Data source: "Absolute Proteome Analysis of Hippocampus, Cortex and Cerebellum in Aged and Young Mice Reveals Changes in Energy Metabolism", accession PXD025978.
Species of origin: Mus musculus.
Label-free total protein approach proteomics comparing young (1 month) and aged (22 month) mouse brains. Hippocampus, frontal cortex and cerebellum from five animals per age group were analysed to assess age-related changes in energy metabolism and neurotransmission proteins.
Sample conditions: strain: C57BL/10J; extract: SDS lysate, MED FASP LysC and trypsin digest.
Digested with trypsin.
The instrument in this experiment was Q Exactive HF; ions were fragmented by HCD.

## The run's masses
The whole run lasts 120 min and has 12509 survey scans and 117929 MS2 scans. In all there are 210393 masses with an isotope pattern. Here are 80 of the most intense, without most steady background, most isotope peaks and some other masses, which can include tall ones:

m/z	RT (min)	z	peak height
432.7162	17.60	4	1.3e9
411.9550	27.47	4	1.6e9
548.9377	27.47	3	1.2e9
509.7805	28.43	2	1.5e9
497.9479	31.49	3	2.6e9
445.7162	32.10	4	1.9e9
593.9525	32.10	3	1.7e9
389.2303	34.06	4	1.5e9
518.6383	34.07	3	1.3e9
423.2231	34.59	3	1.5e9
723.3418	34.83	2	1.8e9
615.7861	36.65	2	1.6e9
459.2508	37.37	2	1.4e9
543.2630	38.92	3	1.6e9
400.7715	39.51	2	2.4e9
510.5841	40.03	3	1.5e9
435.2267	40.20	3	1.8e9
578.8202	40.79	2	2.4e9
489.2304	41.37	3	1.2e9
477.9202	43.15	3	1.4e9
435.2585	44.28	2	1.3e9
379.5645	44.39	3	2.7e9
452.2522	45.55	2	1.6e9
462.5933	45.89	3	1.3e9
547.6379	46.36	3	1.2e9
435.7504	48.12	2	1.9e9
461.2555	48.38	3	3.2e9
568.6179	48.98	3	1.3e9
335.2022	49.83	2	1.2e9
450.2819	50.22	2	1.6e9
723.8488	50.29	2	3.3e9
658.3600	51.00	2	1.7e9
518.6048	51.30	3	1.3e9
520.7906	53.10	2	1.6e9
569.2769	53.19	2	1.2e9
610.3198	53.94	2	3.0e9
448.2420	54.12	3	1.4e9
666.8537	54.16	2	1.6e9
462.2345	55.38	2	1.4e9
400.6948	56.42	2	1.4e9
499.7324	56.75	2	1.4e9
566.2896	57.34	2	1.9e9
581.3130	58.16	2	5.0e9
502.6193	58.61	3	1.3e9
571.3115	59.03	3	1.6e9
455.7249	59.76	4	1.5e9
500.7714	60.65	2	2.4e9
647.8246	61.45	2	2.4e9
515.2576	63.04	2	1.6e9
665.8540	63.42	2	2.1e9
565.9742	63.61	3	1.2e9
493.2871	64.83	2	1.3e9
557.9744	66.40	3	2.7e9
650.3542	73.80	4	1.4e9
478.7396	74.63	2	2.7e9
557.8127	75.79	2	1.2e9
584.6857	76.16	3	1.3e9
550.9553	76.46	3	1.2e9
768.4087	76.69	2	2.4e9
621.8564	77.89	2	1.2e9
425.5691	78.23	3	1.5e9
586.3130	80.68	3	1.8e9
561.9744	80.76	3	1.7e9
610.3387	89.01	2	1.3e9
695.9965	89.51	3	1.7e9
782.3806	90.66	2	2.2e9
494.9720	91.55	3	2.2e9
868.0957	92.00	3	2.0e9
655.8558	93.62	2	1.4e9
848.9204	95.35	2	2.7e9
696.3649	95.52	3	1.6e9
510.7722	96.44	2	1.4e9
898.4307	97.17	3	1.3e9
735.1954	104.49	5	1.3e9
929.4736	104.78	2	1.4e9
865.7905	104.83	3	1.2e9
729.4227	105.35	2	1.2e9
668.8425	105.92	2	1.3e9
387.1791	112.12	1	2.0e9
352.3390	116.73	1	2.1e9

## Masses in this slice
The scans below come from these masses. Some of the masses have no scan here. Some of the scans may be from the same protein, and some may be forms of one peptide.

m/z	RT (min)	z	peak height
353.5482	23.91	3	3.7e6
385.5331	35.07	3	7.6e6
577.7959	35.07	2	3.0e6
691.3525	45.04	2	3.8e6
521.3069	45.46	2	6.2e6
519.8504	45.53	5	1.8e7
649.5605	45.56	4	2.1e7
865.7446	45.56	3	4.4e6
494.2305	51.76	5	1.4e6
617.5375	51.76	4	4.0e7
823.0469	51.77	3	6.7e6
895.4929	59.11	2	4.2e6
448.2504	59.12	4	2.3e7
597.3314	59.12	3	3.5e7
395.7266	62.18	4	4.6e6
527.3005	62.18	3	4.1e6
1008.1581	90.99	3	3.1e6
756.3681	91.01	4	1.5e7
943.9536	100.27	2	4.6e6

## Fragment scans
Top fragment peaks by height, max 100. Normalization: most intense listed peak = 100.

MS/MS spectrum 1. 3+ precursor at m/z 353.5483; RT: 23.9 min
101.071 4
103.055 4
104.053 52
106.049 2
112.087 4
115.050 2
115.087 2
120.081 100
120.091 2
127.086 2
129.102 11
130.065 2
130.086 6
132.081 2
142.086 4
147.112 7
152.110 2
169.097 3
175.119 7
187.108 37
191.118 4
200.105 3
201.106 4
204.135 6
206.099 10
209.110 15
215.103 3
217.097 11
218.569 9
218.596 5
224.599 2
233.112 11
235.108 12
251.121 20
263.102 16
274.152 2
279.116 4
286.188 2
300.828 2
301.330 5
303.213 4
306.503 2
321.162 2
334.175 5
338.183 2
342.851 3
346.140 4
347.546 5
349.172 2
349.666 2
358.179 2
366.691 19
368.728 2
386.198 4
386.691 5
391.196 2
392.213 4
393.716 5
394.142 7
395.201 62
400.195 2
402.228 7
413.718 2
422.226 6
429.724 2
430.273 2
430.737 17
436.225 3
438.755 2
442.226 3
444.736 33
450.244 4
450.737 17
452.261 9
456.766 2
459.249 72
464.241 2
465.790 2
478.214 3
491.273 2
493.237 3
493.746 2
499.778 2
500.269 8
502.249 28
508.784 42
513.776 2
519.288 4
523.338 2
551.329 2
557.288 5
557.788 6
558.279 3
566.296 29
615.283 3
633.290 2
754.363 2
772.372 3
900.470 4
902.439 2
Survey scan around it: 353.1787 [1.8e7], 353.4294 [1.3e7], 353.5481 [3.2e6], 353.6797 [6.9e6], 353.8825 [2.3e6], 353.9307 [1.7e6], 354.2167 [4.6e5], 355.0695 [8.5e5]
Peaks accounted for:
147.11 → y1
204.14 → y2
392.21 → y4
491.27 → y5
430.27 → y8 2+
465.79 → y9 2+
200.11 → b2
456.77 → b9 2+
129.10 → y1-H2O
130.09 → y1-NH3
187.11 → y2-NH3
452.26 → b4-NH3
551.33 → b5-NH3
368.73 → b7-H2O 2+
101.07 → a1
347.55 → prec-H2O 3+
112.09 → Imm-R-NH3
Shortlist: {"QAIRVVSTGK": "70%"}

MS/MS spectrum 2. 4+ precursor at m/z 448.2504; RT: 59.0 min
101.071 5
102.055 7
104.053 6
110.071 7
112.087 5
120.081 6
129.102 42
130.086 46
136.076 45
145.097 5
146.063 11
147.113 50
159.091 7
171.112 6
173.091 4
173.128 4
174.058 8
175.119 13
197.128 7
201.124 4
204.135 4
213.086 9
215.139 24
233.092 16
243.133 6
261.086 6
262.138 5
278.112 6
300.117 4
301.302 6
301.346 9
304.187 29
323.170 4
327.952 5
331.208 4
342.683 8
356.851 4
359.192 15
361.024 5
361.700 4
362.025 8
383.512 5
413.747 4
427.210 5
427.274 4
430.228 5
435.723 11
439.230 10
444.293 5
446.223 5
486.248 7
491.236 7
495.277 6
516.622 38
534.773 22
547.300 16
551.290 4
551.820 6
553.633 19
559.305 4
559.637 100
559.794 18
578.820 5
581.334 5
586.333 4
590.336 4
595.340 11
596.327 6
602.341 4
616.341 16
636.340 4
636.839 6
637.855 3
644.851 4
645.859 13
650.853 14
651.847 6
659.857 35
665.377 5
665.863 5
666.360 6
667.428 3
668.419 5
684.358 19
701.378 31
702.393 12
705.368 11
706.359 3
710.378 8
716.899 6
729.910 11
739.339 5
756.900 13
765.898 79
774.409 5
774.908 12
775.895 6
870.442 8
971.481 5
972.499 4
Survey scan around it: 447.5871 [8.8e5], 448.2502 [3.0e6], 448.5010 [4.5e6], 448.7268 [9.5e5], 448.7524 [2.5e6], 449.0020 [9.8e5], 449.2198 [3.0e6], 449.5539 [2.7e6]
Peaks accounted for:
147.11 → y1
262.14 → y2
359.19 → y3
446.22 → y4
559.31 → y5
596.33 → y10 2+
516.62 → y13 3+
559.64 → y14 3+
243.13 → b2
551.82 → b9 2+
616.34 → b10 2+
129.10 → y1-H2O
130.09 → y1-NH3
665.86 → y11-NH3 2+
581.33 → b5-H2O
215.14 → a2
300.12 → int SPD
102.06 → Imm-E
112.09 → Imm-R-NH3
136.08 → Imm-Y
666.36 → y11-NH3 2+ iso1
Shortlist: {"IESLRAIRYEISPDK": "99%"}
Another precursor seems to contribute: YNPTWHCIVGR [z=3] - y1 175.12, b2 278.11, y3 331.21, y4 444.29, y5 547.30, y6 684.36, y7 870.44, y8 971.48

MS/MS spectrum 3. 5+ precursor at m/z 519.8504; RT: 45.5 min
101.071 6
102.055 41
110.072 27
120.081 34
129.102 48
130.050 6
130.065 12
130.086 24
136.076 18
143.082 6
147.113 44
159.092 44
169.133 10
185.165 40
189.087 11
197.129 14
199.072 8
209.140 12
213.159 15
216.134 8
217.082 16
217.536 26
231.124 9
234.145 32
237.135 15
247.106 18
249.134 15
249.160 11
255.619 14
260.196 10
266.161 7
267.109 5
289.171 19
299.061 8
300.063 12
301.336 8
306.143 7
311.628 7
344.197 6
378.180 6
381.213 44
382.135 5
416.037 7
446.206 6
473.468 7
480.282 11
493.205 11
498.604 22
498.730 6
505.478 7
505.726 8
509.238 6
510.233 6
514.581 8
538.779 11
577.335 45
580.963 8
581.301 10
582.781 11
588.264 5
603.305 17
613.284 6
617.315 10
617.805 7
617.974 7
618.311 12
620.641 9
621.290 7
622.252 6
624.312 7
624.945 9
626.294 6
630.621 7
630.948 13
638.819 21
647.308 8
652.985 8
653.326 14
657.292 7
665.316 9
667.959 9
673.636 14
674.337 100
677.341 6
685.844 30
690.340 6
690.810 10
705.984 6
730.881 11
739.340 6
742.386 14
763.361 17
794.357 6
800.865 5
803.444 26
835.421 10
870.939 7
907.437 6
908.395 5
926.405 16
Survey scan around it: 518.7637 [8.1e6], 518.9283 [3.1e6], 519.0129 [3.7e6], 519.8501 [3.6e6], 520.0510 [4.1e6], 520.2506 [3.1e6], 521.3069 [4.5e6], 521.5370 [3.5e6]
Peaks accounted for:
147.11 → y1
234.15 → y2
381.21 → y3
480.28 → y4
577.34 → y5
289.17 → y5 2+
835.42 → y7
617.32 → y10 2+
685.84 → y11 2+
742.39 → y12 2+
870.94 → y14 2+
580.96 → y14 3+
652.99 → y16 3+
266.16 → b2
510.23 → b4
255.62 → b4 2+
613.28 → b10 2+
630.62 → b15 3+
673.64 → b16 3+
705.98 → b17 3+
129.10 → y1-H2O
130.09 → y1-NH3
216.13 → y2-H2O
249.13 → b2-NH3
378.18 → b3-NH3
493.21 → b4-NH3
247.11 → b4-NH3 2+
622.25 → b5-NH3
311.63 → b5-NH3 2+
344.20 → int PVF
382.14 → int HED
101.07 → Imm-Q
102.06 → Imm-E
110.07 → Imm-H
120.08 → Imm-F
159.09 → Imm-W
581.30 → y14 3+ iso1
Shortlist: {"KHEDESEAWLHRQNEEPVFSK": "99%"}

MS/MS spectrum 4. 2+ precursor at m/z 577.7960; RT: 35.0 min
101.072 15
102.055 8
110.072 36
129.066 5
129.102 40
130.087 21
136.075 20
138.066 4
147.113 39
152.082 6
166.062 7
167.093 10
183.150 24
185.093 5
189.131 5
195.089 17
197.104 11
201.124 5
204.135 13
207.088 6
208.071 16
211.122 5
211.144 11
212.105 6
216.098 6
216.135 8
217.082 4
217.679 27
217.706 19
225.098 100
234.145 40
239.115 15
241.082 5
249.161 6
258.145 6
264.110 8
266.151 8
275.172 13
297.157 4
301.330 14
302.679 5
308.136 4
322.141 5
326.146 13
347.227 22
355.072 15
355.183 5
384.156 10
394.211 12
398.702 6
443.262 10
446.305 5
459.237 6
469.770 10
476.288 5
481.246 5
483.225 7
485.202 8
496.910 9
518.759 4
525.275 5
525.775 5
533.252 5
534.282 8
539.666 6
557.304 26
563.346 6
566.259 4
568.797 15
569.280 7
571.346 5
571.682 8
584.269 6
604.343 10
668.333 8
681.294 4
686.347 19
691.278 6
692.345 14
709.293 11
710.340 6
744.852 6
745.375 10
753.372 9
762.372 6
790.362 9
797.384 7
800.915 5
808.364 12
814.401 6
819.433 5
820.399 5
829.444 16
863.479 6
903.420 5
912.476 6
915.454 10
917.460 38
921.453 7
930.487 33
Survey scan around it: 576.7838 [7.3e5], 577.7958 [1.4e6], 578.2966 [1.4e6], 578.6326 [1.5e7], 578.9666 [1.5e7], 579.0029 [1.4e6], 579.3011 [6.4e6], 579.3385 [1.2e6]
Peaks accounted for:
147.11 → y1
234.15 → y2
347.23 → y3
829.44 → y7
930.49 → y8
534.28 → y9 2+
225.10 → b2
326.15 → b3
709.29 → b6
808.36 → b7
921.45 → b8
129.10 → y1-H2O
130.09 → y1-NH3
216.14 → y2-H2O
912.48 → y8-H2O
525.28 → y9-H2O 2+
207.09 → b2-H2O
308.14 → b3-H2O
691.28 → b6-H2O
790.36 → b7-H2O
197.10 → a2
681.29 → a6
568.80 → prec-H2O 2+
569.28 → prec-NH3 2+
322.14 → int TGY
384.16 → int GYY
483.23 → int GYYV
485.20 → int TGYY
110.07 → Imm-H
136.08 → Imm-Y
525.78 → y9-H2O 2+ iso1
Shortlist: {"SHTGYYVLSK": "99%"}

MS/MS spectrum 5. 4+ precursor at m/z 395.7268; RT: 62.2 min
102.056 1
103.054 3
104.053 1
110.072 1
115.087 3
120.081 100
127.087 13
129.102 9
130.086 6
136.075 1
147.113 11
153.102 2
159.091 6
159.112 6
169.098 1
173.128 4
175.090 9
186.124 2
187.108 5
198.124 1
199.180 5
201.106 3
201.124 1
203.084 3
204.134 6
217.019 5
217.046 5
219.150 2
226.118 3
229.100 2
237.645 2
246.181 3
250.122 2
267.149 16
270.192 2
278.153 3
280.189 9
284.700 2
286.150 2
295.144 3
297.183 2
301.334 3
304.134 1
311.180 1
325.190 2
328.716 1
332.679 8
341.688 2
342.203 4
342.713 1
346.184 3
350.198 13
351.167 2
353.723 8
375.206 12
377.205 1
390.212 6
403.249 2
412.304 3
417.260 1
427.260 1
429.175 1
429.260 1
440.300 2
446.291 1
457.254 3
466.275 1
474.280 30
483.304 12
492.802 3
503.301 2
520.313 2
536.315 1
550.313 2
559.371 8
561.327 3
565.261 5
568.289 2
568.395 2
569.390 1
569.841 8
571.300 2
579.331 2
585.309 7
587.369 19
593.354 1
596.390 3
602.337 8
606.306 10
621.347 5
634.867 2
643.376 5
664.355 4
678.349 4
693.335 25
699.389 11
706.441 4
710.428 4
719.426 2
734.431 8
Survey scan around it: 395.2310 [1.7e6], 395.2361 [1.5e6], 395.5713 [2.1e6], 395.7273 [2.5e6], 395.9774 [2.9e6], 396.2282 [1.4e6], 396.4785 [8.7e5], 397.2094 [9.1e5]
Peaks accounted for:
147.11 → y1
204.13 → y2
417.26 → y4
474.28 → y5
237.65 → y5 2+
602.34 → y6
699.39 → y7
350.20 → y7 2+
520.31 → y10 2+
569.84 → y11 2+
643.38 → y12 2+
429.26 → y12 3+
295.14 → b2
129.10 → y1-H2O
130.09 → y1-NH3
186.12 → y2-H2O
187.11 → y2-NH3
457.25 → y5-NH3
585.31 → y6-NH3
341.69 → y7-NH3 2+
561.33 → y11-NH3 2+
634.87 → y12-NH3 2+
267.15 → a2
198.12 → int PQ-CO
226.12 → int PQ
403.25 → int FVR
440.30 → int VRAI
550.31 → int FFVR
120.08 → Imm-F
Shortlist: {"FFFVRAIPQGGRGK": "99%"}

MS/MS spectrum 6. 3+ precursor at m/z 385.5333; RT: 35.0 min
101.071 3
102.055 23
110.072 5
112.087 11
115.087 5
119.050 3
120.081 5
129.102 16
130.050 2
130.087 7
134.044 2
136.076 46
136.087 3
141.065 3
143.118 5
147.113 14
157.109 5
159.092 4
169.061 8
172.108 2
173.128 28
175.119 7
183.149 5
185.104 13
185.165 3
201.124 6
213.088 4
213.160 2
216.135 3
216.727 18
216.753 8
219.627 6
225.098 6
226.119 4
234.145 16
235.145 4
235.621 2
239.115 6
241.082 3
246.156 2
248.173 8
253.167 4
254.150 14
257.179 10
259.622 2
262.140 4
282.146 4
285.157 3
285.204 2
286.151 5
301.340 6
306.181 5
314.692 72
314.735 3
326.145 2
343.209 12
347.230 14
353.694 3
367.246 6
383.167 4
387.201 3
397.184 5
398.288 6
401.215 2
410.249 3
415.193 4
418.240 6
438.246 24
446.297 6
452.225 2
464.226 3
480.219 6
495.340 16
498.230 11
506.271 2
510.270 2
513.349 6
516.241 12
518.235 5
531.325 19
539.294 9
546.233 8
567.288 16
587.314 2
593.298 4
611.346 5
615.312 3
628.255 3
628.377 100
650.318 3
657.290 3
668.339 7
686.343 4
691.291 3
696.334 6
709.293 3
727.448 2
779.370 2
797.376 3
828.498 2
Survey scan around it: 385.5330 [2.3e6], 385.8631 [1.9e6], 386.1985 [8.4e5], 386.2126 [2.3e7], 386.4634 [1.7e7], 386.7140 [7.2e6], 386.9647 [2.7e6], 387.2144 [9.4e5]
The same neutral mass as scan 4, in a different charge state and at about the same time. Shared peaks include that scan's b2, b3, b6, y1, y2 and y3.
Peaks accounted for:
147.11 → y1
234.15 → y2
347.23 → y3
446.30 → y4
225.10 → b2
326.15 → b3
383.17 → b4
546.23 → b5
709.29 → b6
129.10 → y1-H2O
130.09 → y1-NH3
216.14 → y2-H2O
452.23 → b8-H2O 2+
518.24 → a5
110.07 → Imm-H
136.08 → Imm-Y
Shortlist: {"SHTGYYVLSK": "98%"}

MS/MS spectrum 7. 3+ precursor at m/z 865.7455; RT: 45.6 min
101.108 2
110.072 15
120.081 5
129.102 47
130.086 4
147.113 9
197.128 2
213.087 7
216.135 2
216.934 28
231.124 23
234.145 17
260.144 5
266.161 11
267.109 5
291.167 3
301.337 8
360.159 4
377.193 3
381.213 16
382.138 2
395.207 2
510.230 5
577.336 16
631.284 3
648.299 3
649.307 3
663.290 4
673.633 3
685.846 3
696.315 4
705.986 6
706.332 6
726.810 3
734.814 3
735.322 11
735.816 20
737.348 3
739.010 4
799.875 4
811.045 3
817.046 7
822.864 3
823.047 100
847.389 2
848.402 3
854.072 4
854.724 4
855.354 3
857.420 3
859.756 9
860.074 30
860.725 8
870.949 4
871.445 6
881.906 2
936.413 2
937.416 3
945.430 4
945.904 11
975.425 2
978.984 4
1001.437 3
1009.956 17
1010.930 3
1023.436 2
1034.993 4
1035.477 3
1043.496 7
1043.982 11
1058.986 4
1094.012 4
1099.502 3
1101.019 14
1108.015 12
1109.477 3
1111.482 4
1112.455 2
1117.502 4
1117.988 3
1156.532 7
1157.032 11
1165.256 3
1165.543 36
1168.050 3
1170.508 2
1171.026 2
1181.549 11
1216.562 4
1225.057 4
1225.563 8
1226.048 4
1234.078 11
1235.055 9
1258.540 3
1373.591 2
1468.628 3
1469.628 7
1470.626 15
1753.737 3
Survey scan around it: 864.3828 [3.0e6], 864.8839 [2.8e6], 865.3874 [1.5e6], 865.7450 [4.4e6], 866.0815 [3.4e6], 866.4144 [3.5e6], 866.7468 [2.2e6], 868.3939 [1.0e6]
The same neutral mass as scan 3, in a different charge state and at about the same time. The peaks in common include scan 3's b2, b4, y1, y2, y3, y5, y11 2+ and y14 2+.
Peaks accounted for:
147.11 → y1
234.15 → y2
381.21 → y3
577.34 → y5
685.85 → y11 2+
870.95 → y14 2+
978.98 → y16 2+
1043.50 → y17 2+
1101.02 → y18 2+
1165.54 → y19 2+
1234.08 → y20 2+
823.05 → y20 3+
266.16 → b2
395.21 → b3
510.23 → b4
855.35 → b7
1112.46 → b9
1225.56 → b10
945.43 → b15 2+
1009.96 → b16 2+
1108.02 → b18 2+
1181.55 → b19 2+
1225.06 → b20 2+
129.10 → y1-H2O
130.09 → y1-NH3
216.14 → y2-H2O
1034.99 → y17-NH3 2+
1156.53 → y19-H2O 2+
1157.03 → y19-NH3 2+
377.19 → b3-H2O
936.41 → b15-H2O 2+
1001.44 → b16-NH3 2+
1099.50 → b18-NH3 2+
1216.56 → b20-NH3 2+
101.11 → a1
859.76 → prec-H2O 3+
860.07 → prec-NH3 3+
197.13 → int PV
267.11 → int HE
382.14 → int HED
110.07 → Imm-H
120.08 → Imm-F
871.45 → y14 2+ iso1
Shortlist: {"KHEDESEAWLHRQNEEPVFSK": "99%"}
Another precursor seems to contribute: MKPDFSSAESPEMSGK [z=2] - b2 260.14, y3 291.17, y6 648.30, y11 1109.48, y14 1468.63

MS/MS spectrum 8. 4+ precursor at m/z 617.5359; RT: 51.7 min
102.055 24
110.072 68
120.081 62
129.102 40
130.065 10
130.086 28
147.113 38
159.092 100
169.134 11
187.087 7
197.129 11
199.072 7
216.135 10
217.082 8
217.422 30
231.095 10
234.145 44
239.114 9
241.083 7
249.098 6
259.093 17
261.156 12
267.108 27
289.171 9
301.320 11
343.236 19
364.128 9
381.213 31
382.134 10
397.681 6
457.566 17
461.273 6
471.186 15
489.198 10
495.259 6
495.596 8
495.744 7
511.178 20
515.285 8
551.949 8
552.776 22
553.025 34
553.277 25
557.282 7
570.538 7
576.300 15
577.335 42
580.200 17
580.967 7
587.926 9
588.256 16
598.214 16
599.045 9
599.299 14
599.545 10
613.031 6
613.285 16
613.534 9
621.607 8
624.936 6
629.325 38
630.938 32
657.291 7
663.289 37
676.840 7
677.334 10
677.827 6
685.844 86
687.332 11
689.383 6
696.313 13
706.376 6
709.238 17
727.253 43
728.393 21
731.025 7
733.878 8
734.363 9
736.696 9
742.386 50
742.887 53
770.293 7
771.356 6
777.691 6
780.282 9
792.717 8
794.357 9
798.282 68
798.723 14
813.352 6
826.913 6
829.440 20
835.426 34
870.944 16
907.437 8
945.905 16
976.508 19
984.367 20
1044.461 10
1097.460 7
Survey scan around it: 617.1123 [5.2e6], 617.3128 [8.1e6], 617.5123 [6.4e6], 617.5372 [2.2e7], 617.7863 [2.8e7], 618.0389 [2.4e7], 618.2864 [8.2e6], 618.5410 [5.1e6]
Relative to scan 7, the neutral mass is about 128.10 Da lighter. Recurring here: scan 7's y1, y2, y3, y5, y11 2+ and y14 2+. Moved by the same mass: that scan's b3 to 267.11 (b2 here), b4 to 382.13 (b3 here), b7 to 727.25 (b6 here), b9 to 984.37 (b8 here), b10 to 1097.46 (b9 here).
Peaks accounted for:
147.11 → y1
234.15 → y2
381.21 → y3
577.34 → y5
289.17 → y5 2+
706.38 → y6
835.43 → y7
685.84 → y11 2+
457.57 → y11 3+
742.39 → y12 2+
495.26 → y12 3+
557.28 → y13 3+
870.94 → y14 2+
580.97 → y14 3+
267.11 → b2
382.13 → b3
511.18 → b4
598.21 → b5
727.25 → b6
364.13 → b6 2+
798.28 → b7
984.37 → b8
1097.46 → b9
587.93 → b14 3+
945.91 → b15 2+
630.94 → b15 3+
663.29 → b16 3+
696.31 → b17 3+
129.10 → y1-H2O
130.09 → y1-NH3
216.14 → y2-H2O
676.84 → y11-H2O 2+
677.33 → y11-NH3 2+
733.88 → y12-NH3 2+
826.91 → y13-NH3 2+
249.10 → b2-H2O
580.20 → b5-H2O
709.24 → b6-H2O
780.28 → b7-H2O
239.11 → a2
770.29 → a7
613.03 → prec-H2O 4+
613.29 → prec-NH3 4+
169.13 → int PV-CO
197.13 → int PV
199.07 → int ES-H2O
217.08 → int ES
102.06 → Imm-E
110.07 → Imm-H
120.08 → Imm-F
159.09 → Imm-W
495.60 → y12 3+ iso1
588.26 → b14 3+ iso1
613.53 → prec-NH3 4+ iso1
742.89 → y12 2+ iso1
Shortlist: {"HEDESEAWLHRQNEEPVFSK": "99%"}
Another precursor seems to contribute: EEFTVNGDPVK [z=2] - b2 259.09, y3 343.24, y5 515.29, y6 629.33, y7 728.39, y8 829.44, y9 976.51

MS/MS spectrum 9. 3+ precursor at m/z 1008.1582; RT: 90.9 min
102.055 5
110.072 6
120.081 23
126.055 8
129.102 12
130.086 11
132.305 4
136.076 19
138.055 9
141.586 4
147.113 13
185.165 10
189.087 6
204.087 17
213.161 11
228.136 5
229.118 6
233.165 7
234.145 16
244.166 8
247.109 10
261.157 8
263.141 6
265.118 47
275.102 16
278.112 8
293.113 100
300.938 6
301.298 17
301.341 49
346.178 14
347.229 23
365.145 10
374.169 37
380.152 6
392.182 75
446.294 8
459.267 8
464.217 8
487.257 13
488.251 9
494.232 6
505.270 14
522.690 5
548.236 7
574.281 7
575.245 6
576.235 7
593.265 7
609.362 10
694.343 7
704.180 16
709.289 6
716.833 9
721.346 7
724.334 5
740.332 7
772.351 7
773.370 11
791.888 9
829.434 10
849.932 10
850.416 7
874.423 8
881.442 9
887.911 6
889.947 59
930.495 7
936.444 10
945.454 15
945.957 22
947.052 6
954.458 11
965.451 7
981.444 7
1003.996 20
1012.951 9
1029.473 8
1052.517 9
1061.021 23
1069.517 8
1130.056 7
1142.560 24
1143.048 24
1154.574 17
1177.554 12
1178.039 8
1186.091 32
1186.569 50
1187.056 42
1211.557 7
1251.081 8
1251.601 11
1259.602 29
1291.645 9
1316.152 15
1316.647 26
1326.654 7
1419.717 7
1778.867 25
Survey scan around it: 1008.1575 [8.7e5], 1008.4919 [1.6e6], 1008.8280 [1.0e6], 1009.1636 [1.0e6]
Compared with scan 6, this peptide measures about 1867.87 Da heavier. Shared peaks include scan 6's y1, y2, y3 and y4.
Peaks accounted for:
147.11 → y1
234.15 → y2
347.23 → y3
446.29 → y4
609.36 → y5
829.43 → y7
930.50 → y8
1154.57 → y10
1291.65 → y11
1419.72 → y12
791.89 → y13 2+
1778.87 → y15
889.95 → y15 2+
954.46 → y16 2+
1004.00 → y17 2+
1061.02 → y18 2+
1142.56 → y19 2+
1186.09 → y20 2+
1259.60 → y21 2+
1316.15 → y22 2+
293.11 → b2
392.18 → b3
505.27 → b4
129.10 → y1-H2O
130.09 → y1-NH3
881.44 → y15-NH3 2+
945.45 → y16-H2O 2+
945.96 → y16-NH3 2+
1052.52 → y18-NH3 2+
1177.55 → y20-NH3 2+
1251.08 → y21-NH3 2+
275.10 → b2-H2O
374.17 → b3-H2O
487.26 → b4-H2O
721.35 → b6-H2O
102.06 → a1
265.12 → a2
185.17 → int VL-CO
213.16 → int VL
229.12 → int VE
263.14 → int YV
278.11 → int YN
365.15 → int SYN
464.22 → int SYNV
488.25 → int PVYQ
110.07 → Imm-H
120.08 → Imm-F
136.08 → Imm-Y
1316.65 → y22 2+ iso1
Shortlist: {"EYVLFSYNVEPVYQHSHTGYYVLSK": "99%"}

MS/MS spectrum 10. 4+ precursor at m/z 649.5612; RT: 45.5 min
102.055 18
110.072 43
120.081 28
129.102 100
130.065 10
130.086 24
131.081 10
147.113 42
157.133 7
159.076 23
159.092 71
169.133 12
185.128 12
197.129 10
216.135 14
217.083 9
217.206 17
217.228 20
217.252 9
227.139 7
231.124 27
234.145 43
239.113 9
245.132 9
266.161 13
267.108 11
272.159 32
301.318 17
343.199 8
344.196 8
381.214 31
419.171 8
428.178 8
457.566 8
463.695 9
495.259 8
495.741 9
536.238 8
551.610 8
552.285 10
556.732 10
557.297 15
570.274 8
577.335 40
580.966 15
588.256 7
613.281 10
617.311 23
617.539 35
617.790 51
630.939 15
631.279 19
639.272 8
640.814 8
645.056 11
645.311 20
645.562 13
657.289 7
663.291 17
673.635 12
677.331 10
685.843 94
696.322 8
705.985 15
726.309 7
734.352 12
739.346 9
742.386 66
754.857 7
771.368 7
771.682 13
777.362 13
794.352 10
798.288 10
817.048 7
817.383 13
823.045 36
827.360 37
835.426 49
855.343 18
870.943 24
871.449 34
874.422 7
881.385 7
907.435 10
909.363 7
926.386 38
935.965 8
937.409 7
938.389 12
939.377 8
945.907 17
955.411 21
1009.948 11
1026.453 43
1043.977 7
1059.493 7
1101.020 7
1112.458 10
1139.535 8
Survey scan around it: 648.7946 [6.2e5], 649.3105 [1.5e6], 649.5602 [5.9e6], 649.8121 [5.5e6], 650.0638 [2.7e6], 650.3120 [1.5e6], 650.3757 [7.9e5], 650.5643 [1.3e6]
Same neutral mass as scan 3, at another charge and at about the same time. Shared peaks include scan 3's y3, y5, y7, y10 2+, y11 2+, y12 2+, y14 2+ and y14 3+.
Peaks accounted for:
147.11 → y1
234.15 → y2
381.21 → y3
577.34 → y5
835.43 → y7
617.31 → y10 2+
685.84 → y11 2+
457.57 → y11 3+
742.39 → y12 2+
495.26 → y12 3+
870.94 → y14 2+
580.97 → y14 3+
1101.02 → y18 2+
734.35 → y18 3+
777.36 → y19 3+
823.05 → y20 3+
617.54 → y20 4+
266.16 → b2
639.27 → b5
726.31 → b6
855.34 → b7
428.18 → b7 2+
926.39 → b8
463.70 → b8 2+
1112.46 → b9
556.73 → b9 2+
613.28 → b10 2+
1009.95 → b16 2+
673.64 → b16 3+
705.99 → b17 3+
817.05 → b20 3+
129.10 → y1-H2O
130.09 → y1-NH3
216.14 → y2-H2O
677.33 → y11-NH3 2+
419.17 → b7-H2O 2+
909.36 → b8-NH3
645.06 → prec-H2O 4+
645.31 → prec-NH3 4+
169.13 → int PV-CO
197.13 → int PV
217.08 → int ES
239.11 → int HE-CO
267.11 → int HE
344.20 → int PVF
102.06 → Imm-E
110.07 → Imm-H
120.08 → Imm-F
159.09 → Imm-W
617.79 → y20 4+ iso1
645.56 → prec-NH3 4+ iso1
817.38 → b20 3+ iso1
871.45 → y14 2+ iso1
Shortlist: {"KHEDESEAWLHRQNEEPVFSK": "99%"}

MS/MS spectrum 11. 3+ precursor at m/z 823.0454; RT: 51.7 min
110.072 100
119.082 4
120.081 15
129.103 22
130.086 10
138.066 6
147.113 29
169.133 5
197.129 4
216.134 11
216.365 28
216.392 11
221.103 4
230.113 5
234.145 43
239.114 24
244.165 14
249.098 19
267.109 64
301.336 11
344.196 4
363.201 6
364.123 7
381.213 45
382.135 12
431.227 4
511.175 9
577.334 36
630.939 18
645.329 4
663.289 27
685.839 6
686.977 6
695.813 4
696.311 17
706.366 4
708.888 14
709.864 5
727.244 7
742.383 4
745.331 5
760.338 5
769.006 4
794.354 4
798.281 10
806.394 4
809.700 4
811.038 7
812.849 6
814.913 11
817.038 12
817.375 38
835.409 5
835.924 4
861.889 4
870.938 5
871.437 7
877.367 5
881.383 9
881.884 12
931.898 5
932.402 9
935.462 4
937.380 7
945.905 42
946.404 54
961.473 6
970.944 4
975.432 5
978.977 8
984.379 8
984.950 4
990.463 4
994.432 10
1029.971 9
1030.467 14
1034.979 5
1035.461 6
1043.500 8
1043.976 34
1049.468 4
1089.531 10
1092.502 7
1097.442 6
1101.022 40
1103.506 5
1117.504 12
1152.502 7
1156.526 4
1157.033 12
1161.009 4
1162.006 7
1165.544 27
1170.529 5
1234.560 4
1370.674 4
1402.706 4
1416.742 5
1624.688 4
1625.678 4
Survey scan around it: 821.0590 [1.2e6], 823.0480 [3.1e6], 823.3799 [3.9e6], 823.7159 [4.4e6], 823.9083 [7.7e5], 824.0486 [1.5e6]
The same neutral mass as scan 8, in a different charge state and at about the same time. The peaks in common include scan 8's y2, y3, y5, y6, y7, y11 2+, y12 2+ and y14 2+.
Peaks accounted for:
147.11 → y1
234.15 → y2
381.21 → y3
577.33 → y5
706.37 → y6
835.41 → y7
1370.67 → y11
685.84 → y11 2+
742.38 → y12 2+
870.94 → y14 2+
935.46 → y15 2+
978.98 → y16 2+
1043.50 → y17 2+
1101.02 → y18 2+
1165.54 → y19 2+
267.11 → b2
382.14 → b3
511.18 → b4
727.24 → b6
364.12 → b6 2+
798.28 → b7
984.38 → b8
1097.44 → b9
695.81 → b11 2+
881.38 → b14 2+
945.91 → b15 2+
994.43 → b16 2+
1043.98 → b17 2+
1117.50 → b18 2+
1161.01 → b19 2+
129.10 → y1-H2O
130.09 → y1-NH3
216.13 → y2-H2O
363.20 → y3-H2O
1092.50 → y18-NH3 2+
1156.53 → y19-H2O 2+
1157.03 → y19-NH3 2+
249.10 → b2-H2O
937.38 → b15-NH3 2+
1034.98 → b17-H2O 2+
1035.46 → b17-NH3 2+
1152.50 → b19-NH3 2+
239.11 → a2
817.04 → prec-H2O 3+
817.38 → prec-NH3 3+
169.13 → int PV-CO
197.13 → int PV
344.20 → int PVF
431.23 → int PVFS
110.07 → Imm-H
120.08 → Imm-F
871.44 → y14 2+ iso1
881.88 → b14 2+ iso1
946.40 → b15 2+ iso1
Shortlist: {"HEDESEAWLHRQNEEPVFSK": "99%"}

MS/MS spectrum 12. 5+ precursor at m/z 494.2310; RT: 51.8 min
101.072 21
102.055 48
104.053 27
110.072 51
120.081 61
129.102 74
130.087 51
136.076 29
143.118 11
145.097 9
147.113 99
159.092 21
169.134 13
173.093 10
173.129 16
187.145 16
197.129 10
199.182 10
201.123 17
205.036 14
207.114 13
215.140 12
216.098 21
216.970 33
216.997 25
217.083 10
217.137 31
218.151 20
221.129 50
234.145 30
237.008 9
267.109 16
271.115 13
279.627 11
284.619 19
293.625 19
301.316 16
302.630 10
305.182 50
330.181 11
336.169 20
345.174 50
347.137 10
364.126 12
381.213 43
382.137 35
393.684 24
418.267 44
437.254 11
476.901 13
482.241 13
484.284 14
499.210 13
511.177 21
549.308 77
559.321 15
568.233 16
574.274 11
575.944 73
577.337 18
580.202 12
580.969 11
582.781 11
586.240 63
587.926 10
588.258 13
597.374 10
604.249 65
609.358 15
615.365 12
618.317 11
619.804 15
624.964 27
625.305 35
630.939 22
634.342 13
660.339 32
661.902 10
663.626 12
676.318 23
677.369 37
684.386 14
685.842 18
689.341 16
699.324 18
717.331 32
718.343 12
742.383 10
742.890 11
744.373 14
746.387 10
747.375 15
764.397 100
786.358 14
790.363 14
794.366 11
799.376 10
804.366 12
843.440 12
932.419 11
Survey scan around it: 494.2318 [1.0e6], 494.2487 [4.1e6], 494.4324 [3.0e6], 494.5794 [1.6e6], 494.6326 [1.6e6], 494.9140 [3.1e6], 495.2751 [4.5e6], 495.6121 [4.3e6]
The same neutral mass as scan 8, at another charge and at about the same time. The peaks in common include scan 8's b15 3+, y1, y2, y3, y5, y11 2+, y12 2+ and y14 3+.
Peaks accounted for:
147.11 → y1
234.15 → y2
381.21 → y3
577.34 → y5
685.84 → y11 2+
742.38 → y12 2+
580.97 → y14 3+
267.11 → b2
382.14 → b3
511.18 → b4
364.13 → b6 2+
587.93 → b14 3+
630.94 → b15 3+
129.10 → y1-H2O
130.09 → y1-NH3
559.32 → y5-H2O
689.34 → y6-NH3
345.17 → y6-NH3 2+
932.42 → y8-NH3
580.20 → b5-H2O
101.07 → Imm-Q
102.06 → Imm-E
110.07 → Imm-H
120.08 → Imm-F
159.09 → Imm-W
588.26 → b14 3+ iso1
742.89 → y12 2+ iso1
Shortlist: {"HEDESEAWLHRQNEEPVFSK": "99%"}

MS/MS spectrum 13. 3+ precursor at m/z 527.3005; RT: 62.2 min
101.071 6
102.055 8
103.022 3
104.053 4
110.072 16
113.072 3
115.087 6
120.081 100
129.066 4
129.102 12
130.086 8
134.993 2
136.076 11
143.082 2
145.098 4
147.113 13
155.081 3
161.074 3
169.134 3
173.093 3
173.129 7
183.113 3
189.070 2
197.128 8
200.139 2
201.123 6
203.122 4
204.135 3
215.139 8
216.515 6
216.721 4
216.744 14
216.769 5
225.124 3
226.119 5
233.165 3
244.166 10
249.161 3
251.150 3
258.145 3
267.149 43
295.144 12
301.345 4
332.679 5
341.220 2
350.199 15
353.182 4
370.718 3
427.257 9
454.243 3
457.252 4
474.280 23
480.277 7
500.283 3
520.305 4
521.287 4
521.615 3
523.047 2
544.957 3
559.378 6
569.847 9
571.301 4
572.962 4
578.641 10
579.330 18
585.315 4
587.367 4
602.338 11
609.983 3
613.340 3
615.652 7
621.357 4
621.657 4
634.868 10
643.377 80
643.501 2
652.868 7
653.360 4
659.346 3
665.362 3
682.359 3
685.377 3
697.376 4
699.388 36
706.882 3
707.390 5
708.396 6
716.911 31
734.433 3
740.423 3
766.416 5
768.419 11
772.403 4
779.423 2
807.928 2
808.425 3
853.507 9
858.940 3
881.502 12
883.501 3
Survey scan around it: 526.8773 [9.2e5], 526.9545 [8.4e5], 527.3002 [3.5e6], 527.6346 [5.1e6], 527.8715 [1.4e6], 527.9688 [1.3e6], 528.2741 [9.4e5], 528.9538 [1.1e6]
The same neutral mass as scan 5, in a different charge state and at about the same time. The peaks in common include scan 5's y2, y5, y6, y7, y7 2+, y10 2+, y11 2+ and y12 2+.
Peaks accounted for:
147.11 → y1
204.14 → y2
474.28 → y5
602.34 → y6
699.39 → y7
350.20 → y7 2+
520.31 → y10 2+
569.85 → y11 2+
643.38 → y12 2+
716.91 → y13 2+
295.14 → b2
697.38 → b5
768.42 → b6
881.50 → b7
129.10 → y1-H2O
130.09 → y1-NH3
457.25 → y5-NH3
585.32 → y6-NH3
682.36 → y7-NH3
634.87 → y12-NH3 2+
267.15 → a2
740.42 → a6
853.51 → a7
226.12 → int PQ
101.07 → Imm-Q
120.08 → Imm-F
Shortlist: {"FFFVRAIPQGGRGK": "99%"}

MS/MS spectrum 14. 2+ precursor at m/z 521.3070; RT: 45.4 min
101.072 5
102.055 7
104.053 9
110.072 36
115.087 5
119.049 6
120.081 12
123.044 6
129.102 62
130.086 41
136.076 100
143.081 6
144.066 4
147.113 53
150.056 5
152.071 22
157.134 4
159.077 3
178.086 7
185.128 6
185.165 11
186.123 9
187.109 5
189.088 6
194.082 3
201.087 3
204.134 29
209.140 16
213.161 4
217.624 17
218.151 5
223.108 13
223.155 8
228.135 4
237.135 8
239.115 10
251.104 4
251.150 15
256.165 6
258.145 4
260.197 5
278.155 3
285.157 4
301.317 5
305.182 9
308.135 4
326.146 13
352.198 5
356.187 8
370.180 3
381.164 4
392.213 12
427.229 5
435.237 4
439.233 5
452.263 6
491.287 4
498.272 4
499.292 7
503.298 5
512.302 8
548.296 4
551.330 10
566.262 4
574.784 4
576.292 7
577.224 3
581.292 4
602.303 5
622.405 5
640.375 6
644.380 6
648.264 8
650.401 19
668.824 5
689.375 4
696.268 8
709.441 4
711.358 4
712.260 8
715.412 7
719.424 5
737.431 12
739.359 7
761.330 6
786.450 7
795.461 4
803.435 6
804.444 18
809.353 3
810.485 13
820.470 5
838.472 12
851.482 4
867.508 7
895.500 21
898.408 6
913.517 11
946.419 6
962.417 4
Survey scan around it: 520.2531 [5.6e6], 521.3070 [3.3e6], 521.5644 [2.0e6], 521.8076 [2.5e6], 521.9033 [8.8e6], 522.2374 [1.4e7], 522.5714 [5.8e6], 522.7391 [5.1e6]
Peaks accounted for:
147.11 → y1
204.13 → y2
305.18 → y3
392.21 → y4
491.29 → y5
452.26 → b4
551.33 → b5
650.40 → b6
737.43 → b7
838.47 → b8
895.50 → b9
129.10 → y1-H2O
130.09 → y1-NH3
186.12 → y2-H2O
187.11 → y2-NH3
435.24 → b4-NH3
719.42 → b7-H2O
820.47 → b8-H2O
622.41 → a6
810.49 → a8
867.51 → a9
512.30 → prec-H2O 2+
101.07 → Imm-Q
Shortlist: {"[-17.0265]-QAIRVVSTGK": "90%"}

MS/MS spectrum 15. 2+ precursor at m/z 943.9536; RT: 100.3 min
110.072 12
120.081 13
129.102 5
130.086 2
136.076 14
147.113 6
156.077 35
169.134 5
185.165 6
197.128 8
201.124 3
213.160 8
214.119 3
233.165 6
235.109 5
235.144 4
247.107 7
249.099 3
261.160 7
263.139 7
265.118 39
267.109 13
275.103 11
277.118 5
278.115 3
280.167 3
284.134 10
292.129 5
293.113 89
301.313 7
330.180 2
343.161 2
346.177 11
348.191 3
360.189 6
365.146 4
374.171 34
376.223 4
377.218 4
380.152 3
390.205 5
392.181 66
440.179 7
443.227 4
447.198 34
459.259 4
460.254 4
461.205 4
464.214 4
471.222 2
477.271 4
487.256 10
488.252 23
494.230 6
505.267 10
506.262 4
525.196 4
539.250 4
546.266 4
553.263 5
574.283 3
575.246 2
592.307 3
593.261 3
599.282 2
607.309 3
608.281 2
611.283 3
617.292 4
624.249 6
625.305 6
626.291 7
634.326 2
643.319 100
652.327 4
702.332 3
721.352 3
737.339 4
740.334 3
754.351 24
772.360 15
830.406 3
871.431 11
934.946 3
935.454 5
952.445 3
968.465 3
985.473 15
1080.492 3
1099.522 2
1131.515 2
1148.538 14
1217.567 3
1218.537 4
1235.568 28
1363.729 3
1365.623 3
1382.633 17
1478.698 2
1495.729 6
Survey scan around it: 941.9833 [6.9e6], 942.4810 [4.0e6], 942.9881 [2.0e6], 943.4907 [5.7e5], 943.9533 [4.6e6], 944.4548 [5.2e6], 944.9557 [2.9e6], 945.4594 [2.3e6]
Against scan 9, the neutral mass is about 1135.56 Da lighter. Recurring here: that scan's b2, b3 and b4. Moved by the same mass: that scan's y15 to 643.32 (y5 here).
Peaks accounted for:
156.08 → y1
284.13 → y2
447.20 → y3
546.27 → y4
643.32 → y5
772.36 → y6
871.43 → y7
985.47 → y8
1148.54 → y9
1235.57 → y10
1382.63 → y11
1495.73 → y12
293.11 → b2
392.18 → b3
505.27 → b4
652.33 → b5
267.11 → y2-NH3
626.29 → y5-NH3
754.35 → y6-H2O
1131.52 → y9-NH3
1217.57 → y10-H2O
1218.54 → y10-NH3
1365.62 → y11-NH3
1478.70 → y12-NH3
275.10 → b2-H2O
374.17 → b3-H2O
487.26 → b4-H2O
634.33 → b5-H2O
721.35 → b6-H2O
265.12 → a2
477.27 → a4
934.95 → prec-H2O 2+
169.13 → int PV-CO
185.17 → int VL-CO
197.13 → int PV
213.16 → int VL
214.12 → int NV
233.17 → int LF-CO
235.11 → int FS
235.14 → int YV-CO
261.16 → int LF
263.14 → int YV
278.12 → int YN
292.13 → int YQ
330.18 → int LFS-H2O
343.16 → int NVE
348.19 → int LFS
360.19 → int PVY
365.15 → int SYN
376.22 → int YVL
464.21 → int SYNV
488.25 → int PVYQ
110.07 → Imm-H
120.08 → Imm-F
136.08 → Imm-Y
935.45 → prec-H2O 2+ iso1
Shortlist: {"EYVLFSYNVEPVYQH": "99%"}

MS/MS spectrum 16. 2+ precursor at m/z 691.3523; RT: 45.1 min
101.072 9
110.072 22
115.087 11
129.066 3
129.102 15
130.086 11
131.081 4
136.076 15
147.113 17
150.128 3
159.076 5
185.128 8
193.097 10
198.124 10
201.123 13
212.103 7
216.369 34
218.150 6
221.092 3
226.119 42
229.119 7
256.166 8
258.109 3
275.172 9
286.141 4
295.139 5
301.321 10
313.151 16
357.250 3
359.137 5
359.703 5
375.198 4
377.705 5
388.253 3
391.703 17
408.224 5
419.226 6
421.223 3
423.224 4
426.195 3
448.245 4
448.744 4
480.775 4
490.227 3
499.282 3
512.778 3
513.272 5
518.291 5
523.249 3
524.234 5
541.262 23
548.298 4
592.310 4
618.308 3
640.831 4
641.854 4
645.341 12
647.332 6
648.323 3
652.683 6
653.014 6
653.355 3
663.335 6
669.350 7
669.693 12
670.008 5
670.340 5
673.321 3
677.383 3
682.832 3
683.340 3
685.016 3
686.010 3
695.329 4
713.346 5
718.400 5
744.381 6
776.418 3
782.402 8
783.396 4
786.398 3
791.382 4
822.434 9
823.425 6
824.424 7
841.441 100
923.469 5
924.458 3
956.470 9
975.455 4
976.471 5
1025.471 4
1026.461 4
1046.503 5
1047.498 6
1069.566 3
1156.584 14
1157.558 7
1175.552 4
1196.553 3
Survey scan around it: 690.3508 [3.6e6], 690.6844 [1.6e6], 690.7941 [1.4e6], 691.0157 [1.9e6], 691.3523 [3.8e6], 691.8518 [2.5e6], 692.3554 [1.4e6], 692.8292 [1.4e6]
Peaks accounted for:
147.11 → y1
218.15 → y2
419.23 → y4
518.29 → y5
647.33 → y6
744.38 → y7
841.44 → y8
421.22 → y8 2+
956.47 → y9
1156.58 → y11
226.12 → b2
313.15 → b3
541.26 → b5
129.10 → y1-H2O
130.09 → y1-NH3
201.12 → y2-NH3
823.43 → y8-H2O
824.42 → y8-NH3
295.14 → b3-H2O
408.22 → b4-H2O
523.25 → b5-H2O
524.23 → b5-NH3
198.12 → a2
682.83 → prec-NH3 2+
229.12 → int LD
423.22 → int LDPP
101.07 → Imm-Q
683.34 → prec-NH3 2+ iso1
Shortlist: {"PQSLDPPEVSNAK": "99%"}

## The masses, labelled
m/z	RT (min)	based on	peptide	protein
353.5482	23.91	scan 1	QAIRVVSTGK (uncertain)	Dpp6, if the peptide is right
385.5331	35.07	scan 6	SHTGYYVLSK	Dpp6
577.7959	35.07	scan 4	SHTGYYVLSK	Dpp6
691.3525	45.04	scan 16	PQSLDPPEVSNAK	Dpp6
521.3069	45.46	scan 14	[-17.0265]-QAIRVVSTGK	Dpp6
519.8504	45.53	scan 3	KHEDESEAWLHRQNEEPVFSK	Dpp6
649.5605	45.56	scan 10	KHEDESEAWLHRQNEEPVFSK	Dpp6
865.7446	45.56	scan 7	KHEDESEAWLHRQNEEPVFSK	Dpp6
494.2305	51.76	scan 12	HEDESEAWLHRQNEEPVFSK	Dpp6
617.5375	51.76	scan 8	HEDESEAWLHRQNEEPVFSK	Dpp6
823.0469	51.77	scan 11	HEDESEAWLHRQNEEPVFSK	Dpp6
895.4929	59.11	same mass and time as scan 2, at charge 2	IESLRAIRYEISPDK	Dpp6
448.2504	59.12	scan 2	IESLRAIRYEISPDK	Dpp6
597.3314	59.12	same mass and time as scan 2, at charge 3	IESLRAIRYEISPDK	Dpp6
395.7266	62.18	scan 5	FFFVRAIPQGGRGK	Dpp6
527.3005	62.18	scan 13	FFFVRAIPQGGRGK	Dpp6
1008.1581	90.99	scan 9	EYVLFSYNVEPVYQHSHTGYYVLSK	Dpp6
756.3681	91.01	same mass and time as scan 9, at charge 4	EYVLFSYNVEPVYQHSHTGYYVLSK	Dpp6
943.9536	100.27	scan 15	EYVLFSYNVEPVYQH	Dpp6

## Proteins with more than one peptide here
- Scans 2, 3, 4, 5, 6, 7, 8, 9, 10, 11, 12, 13, 14, 15 and 16: 9 peptides of A-type potassium channel modulatory protein DPP6 (Dpp6, Q9Z218). These scans cover residues 123-162, 168-180, 210-219, 360-380 and 385-398 of its 804 residues. Scan 1 may belong here too.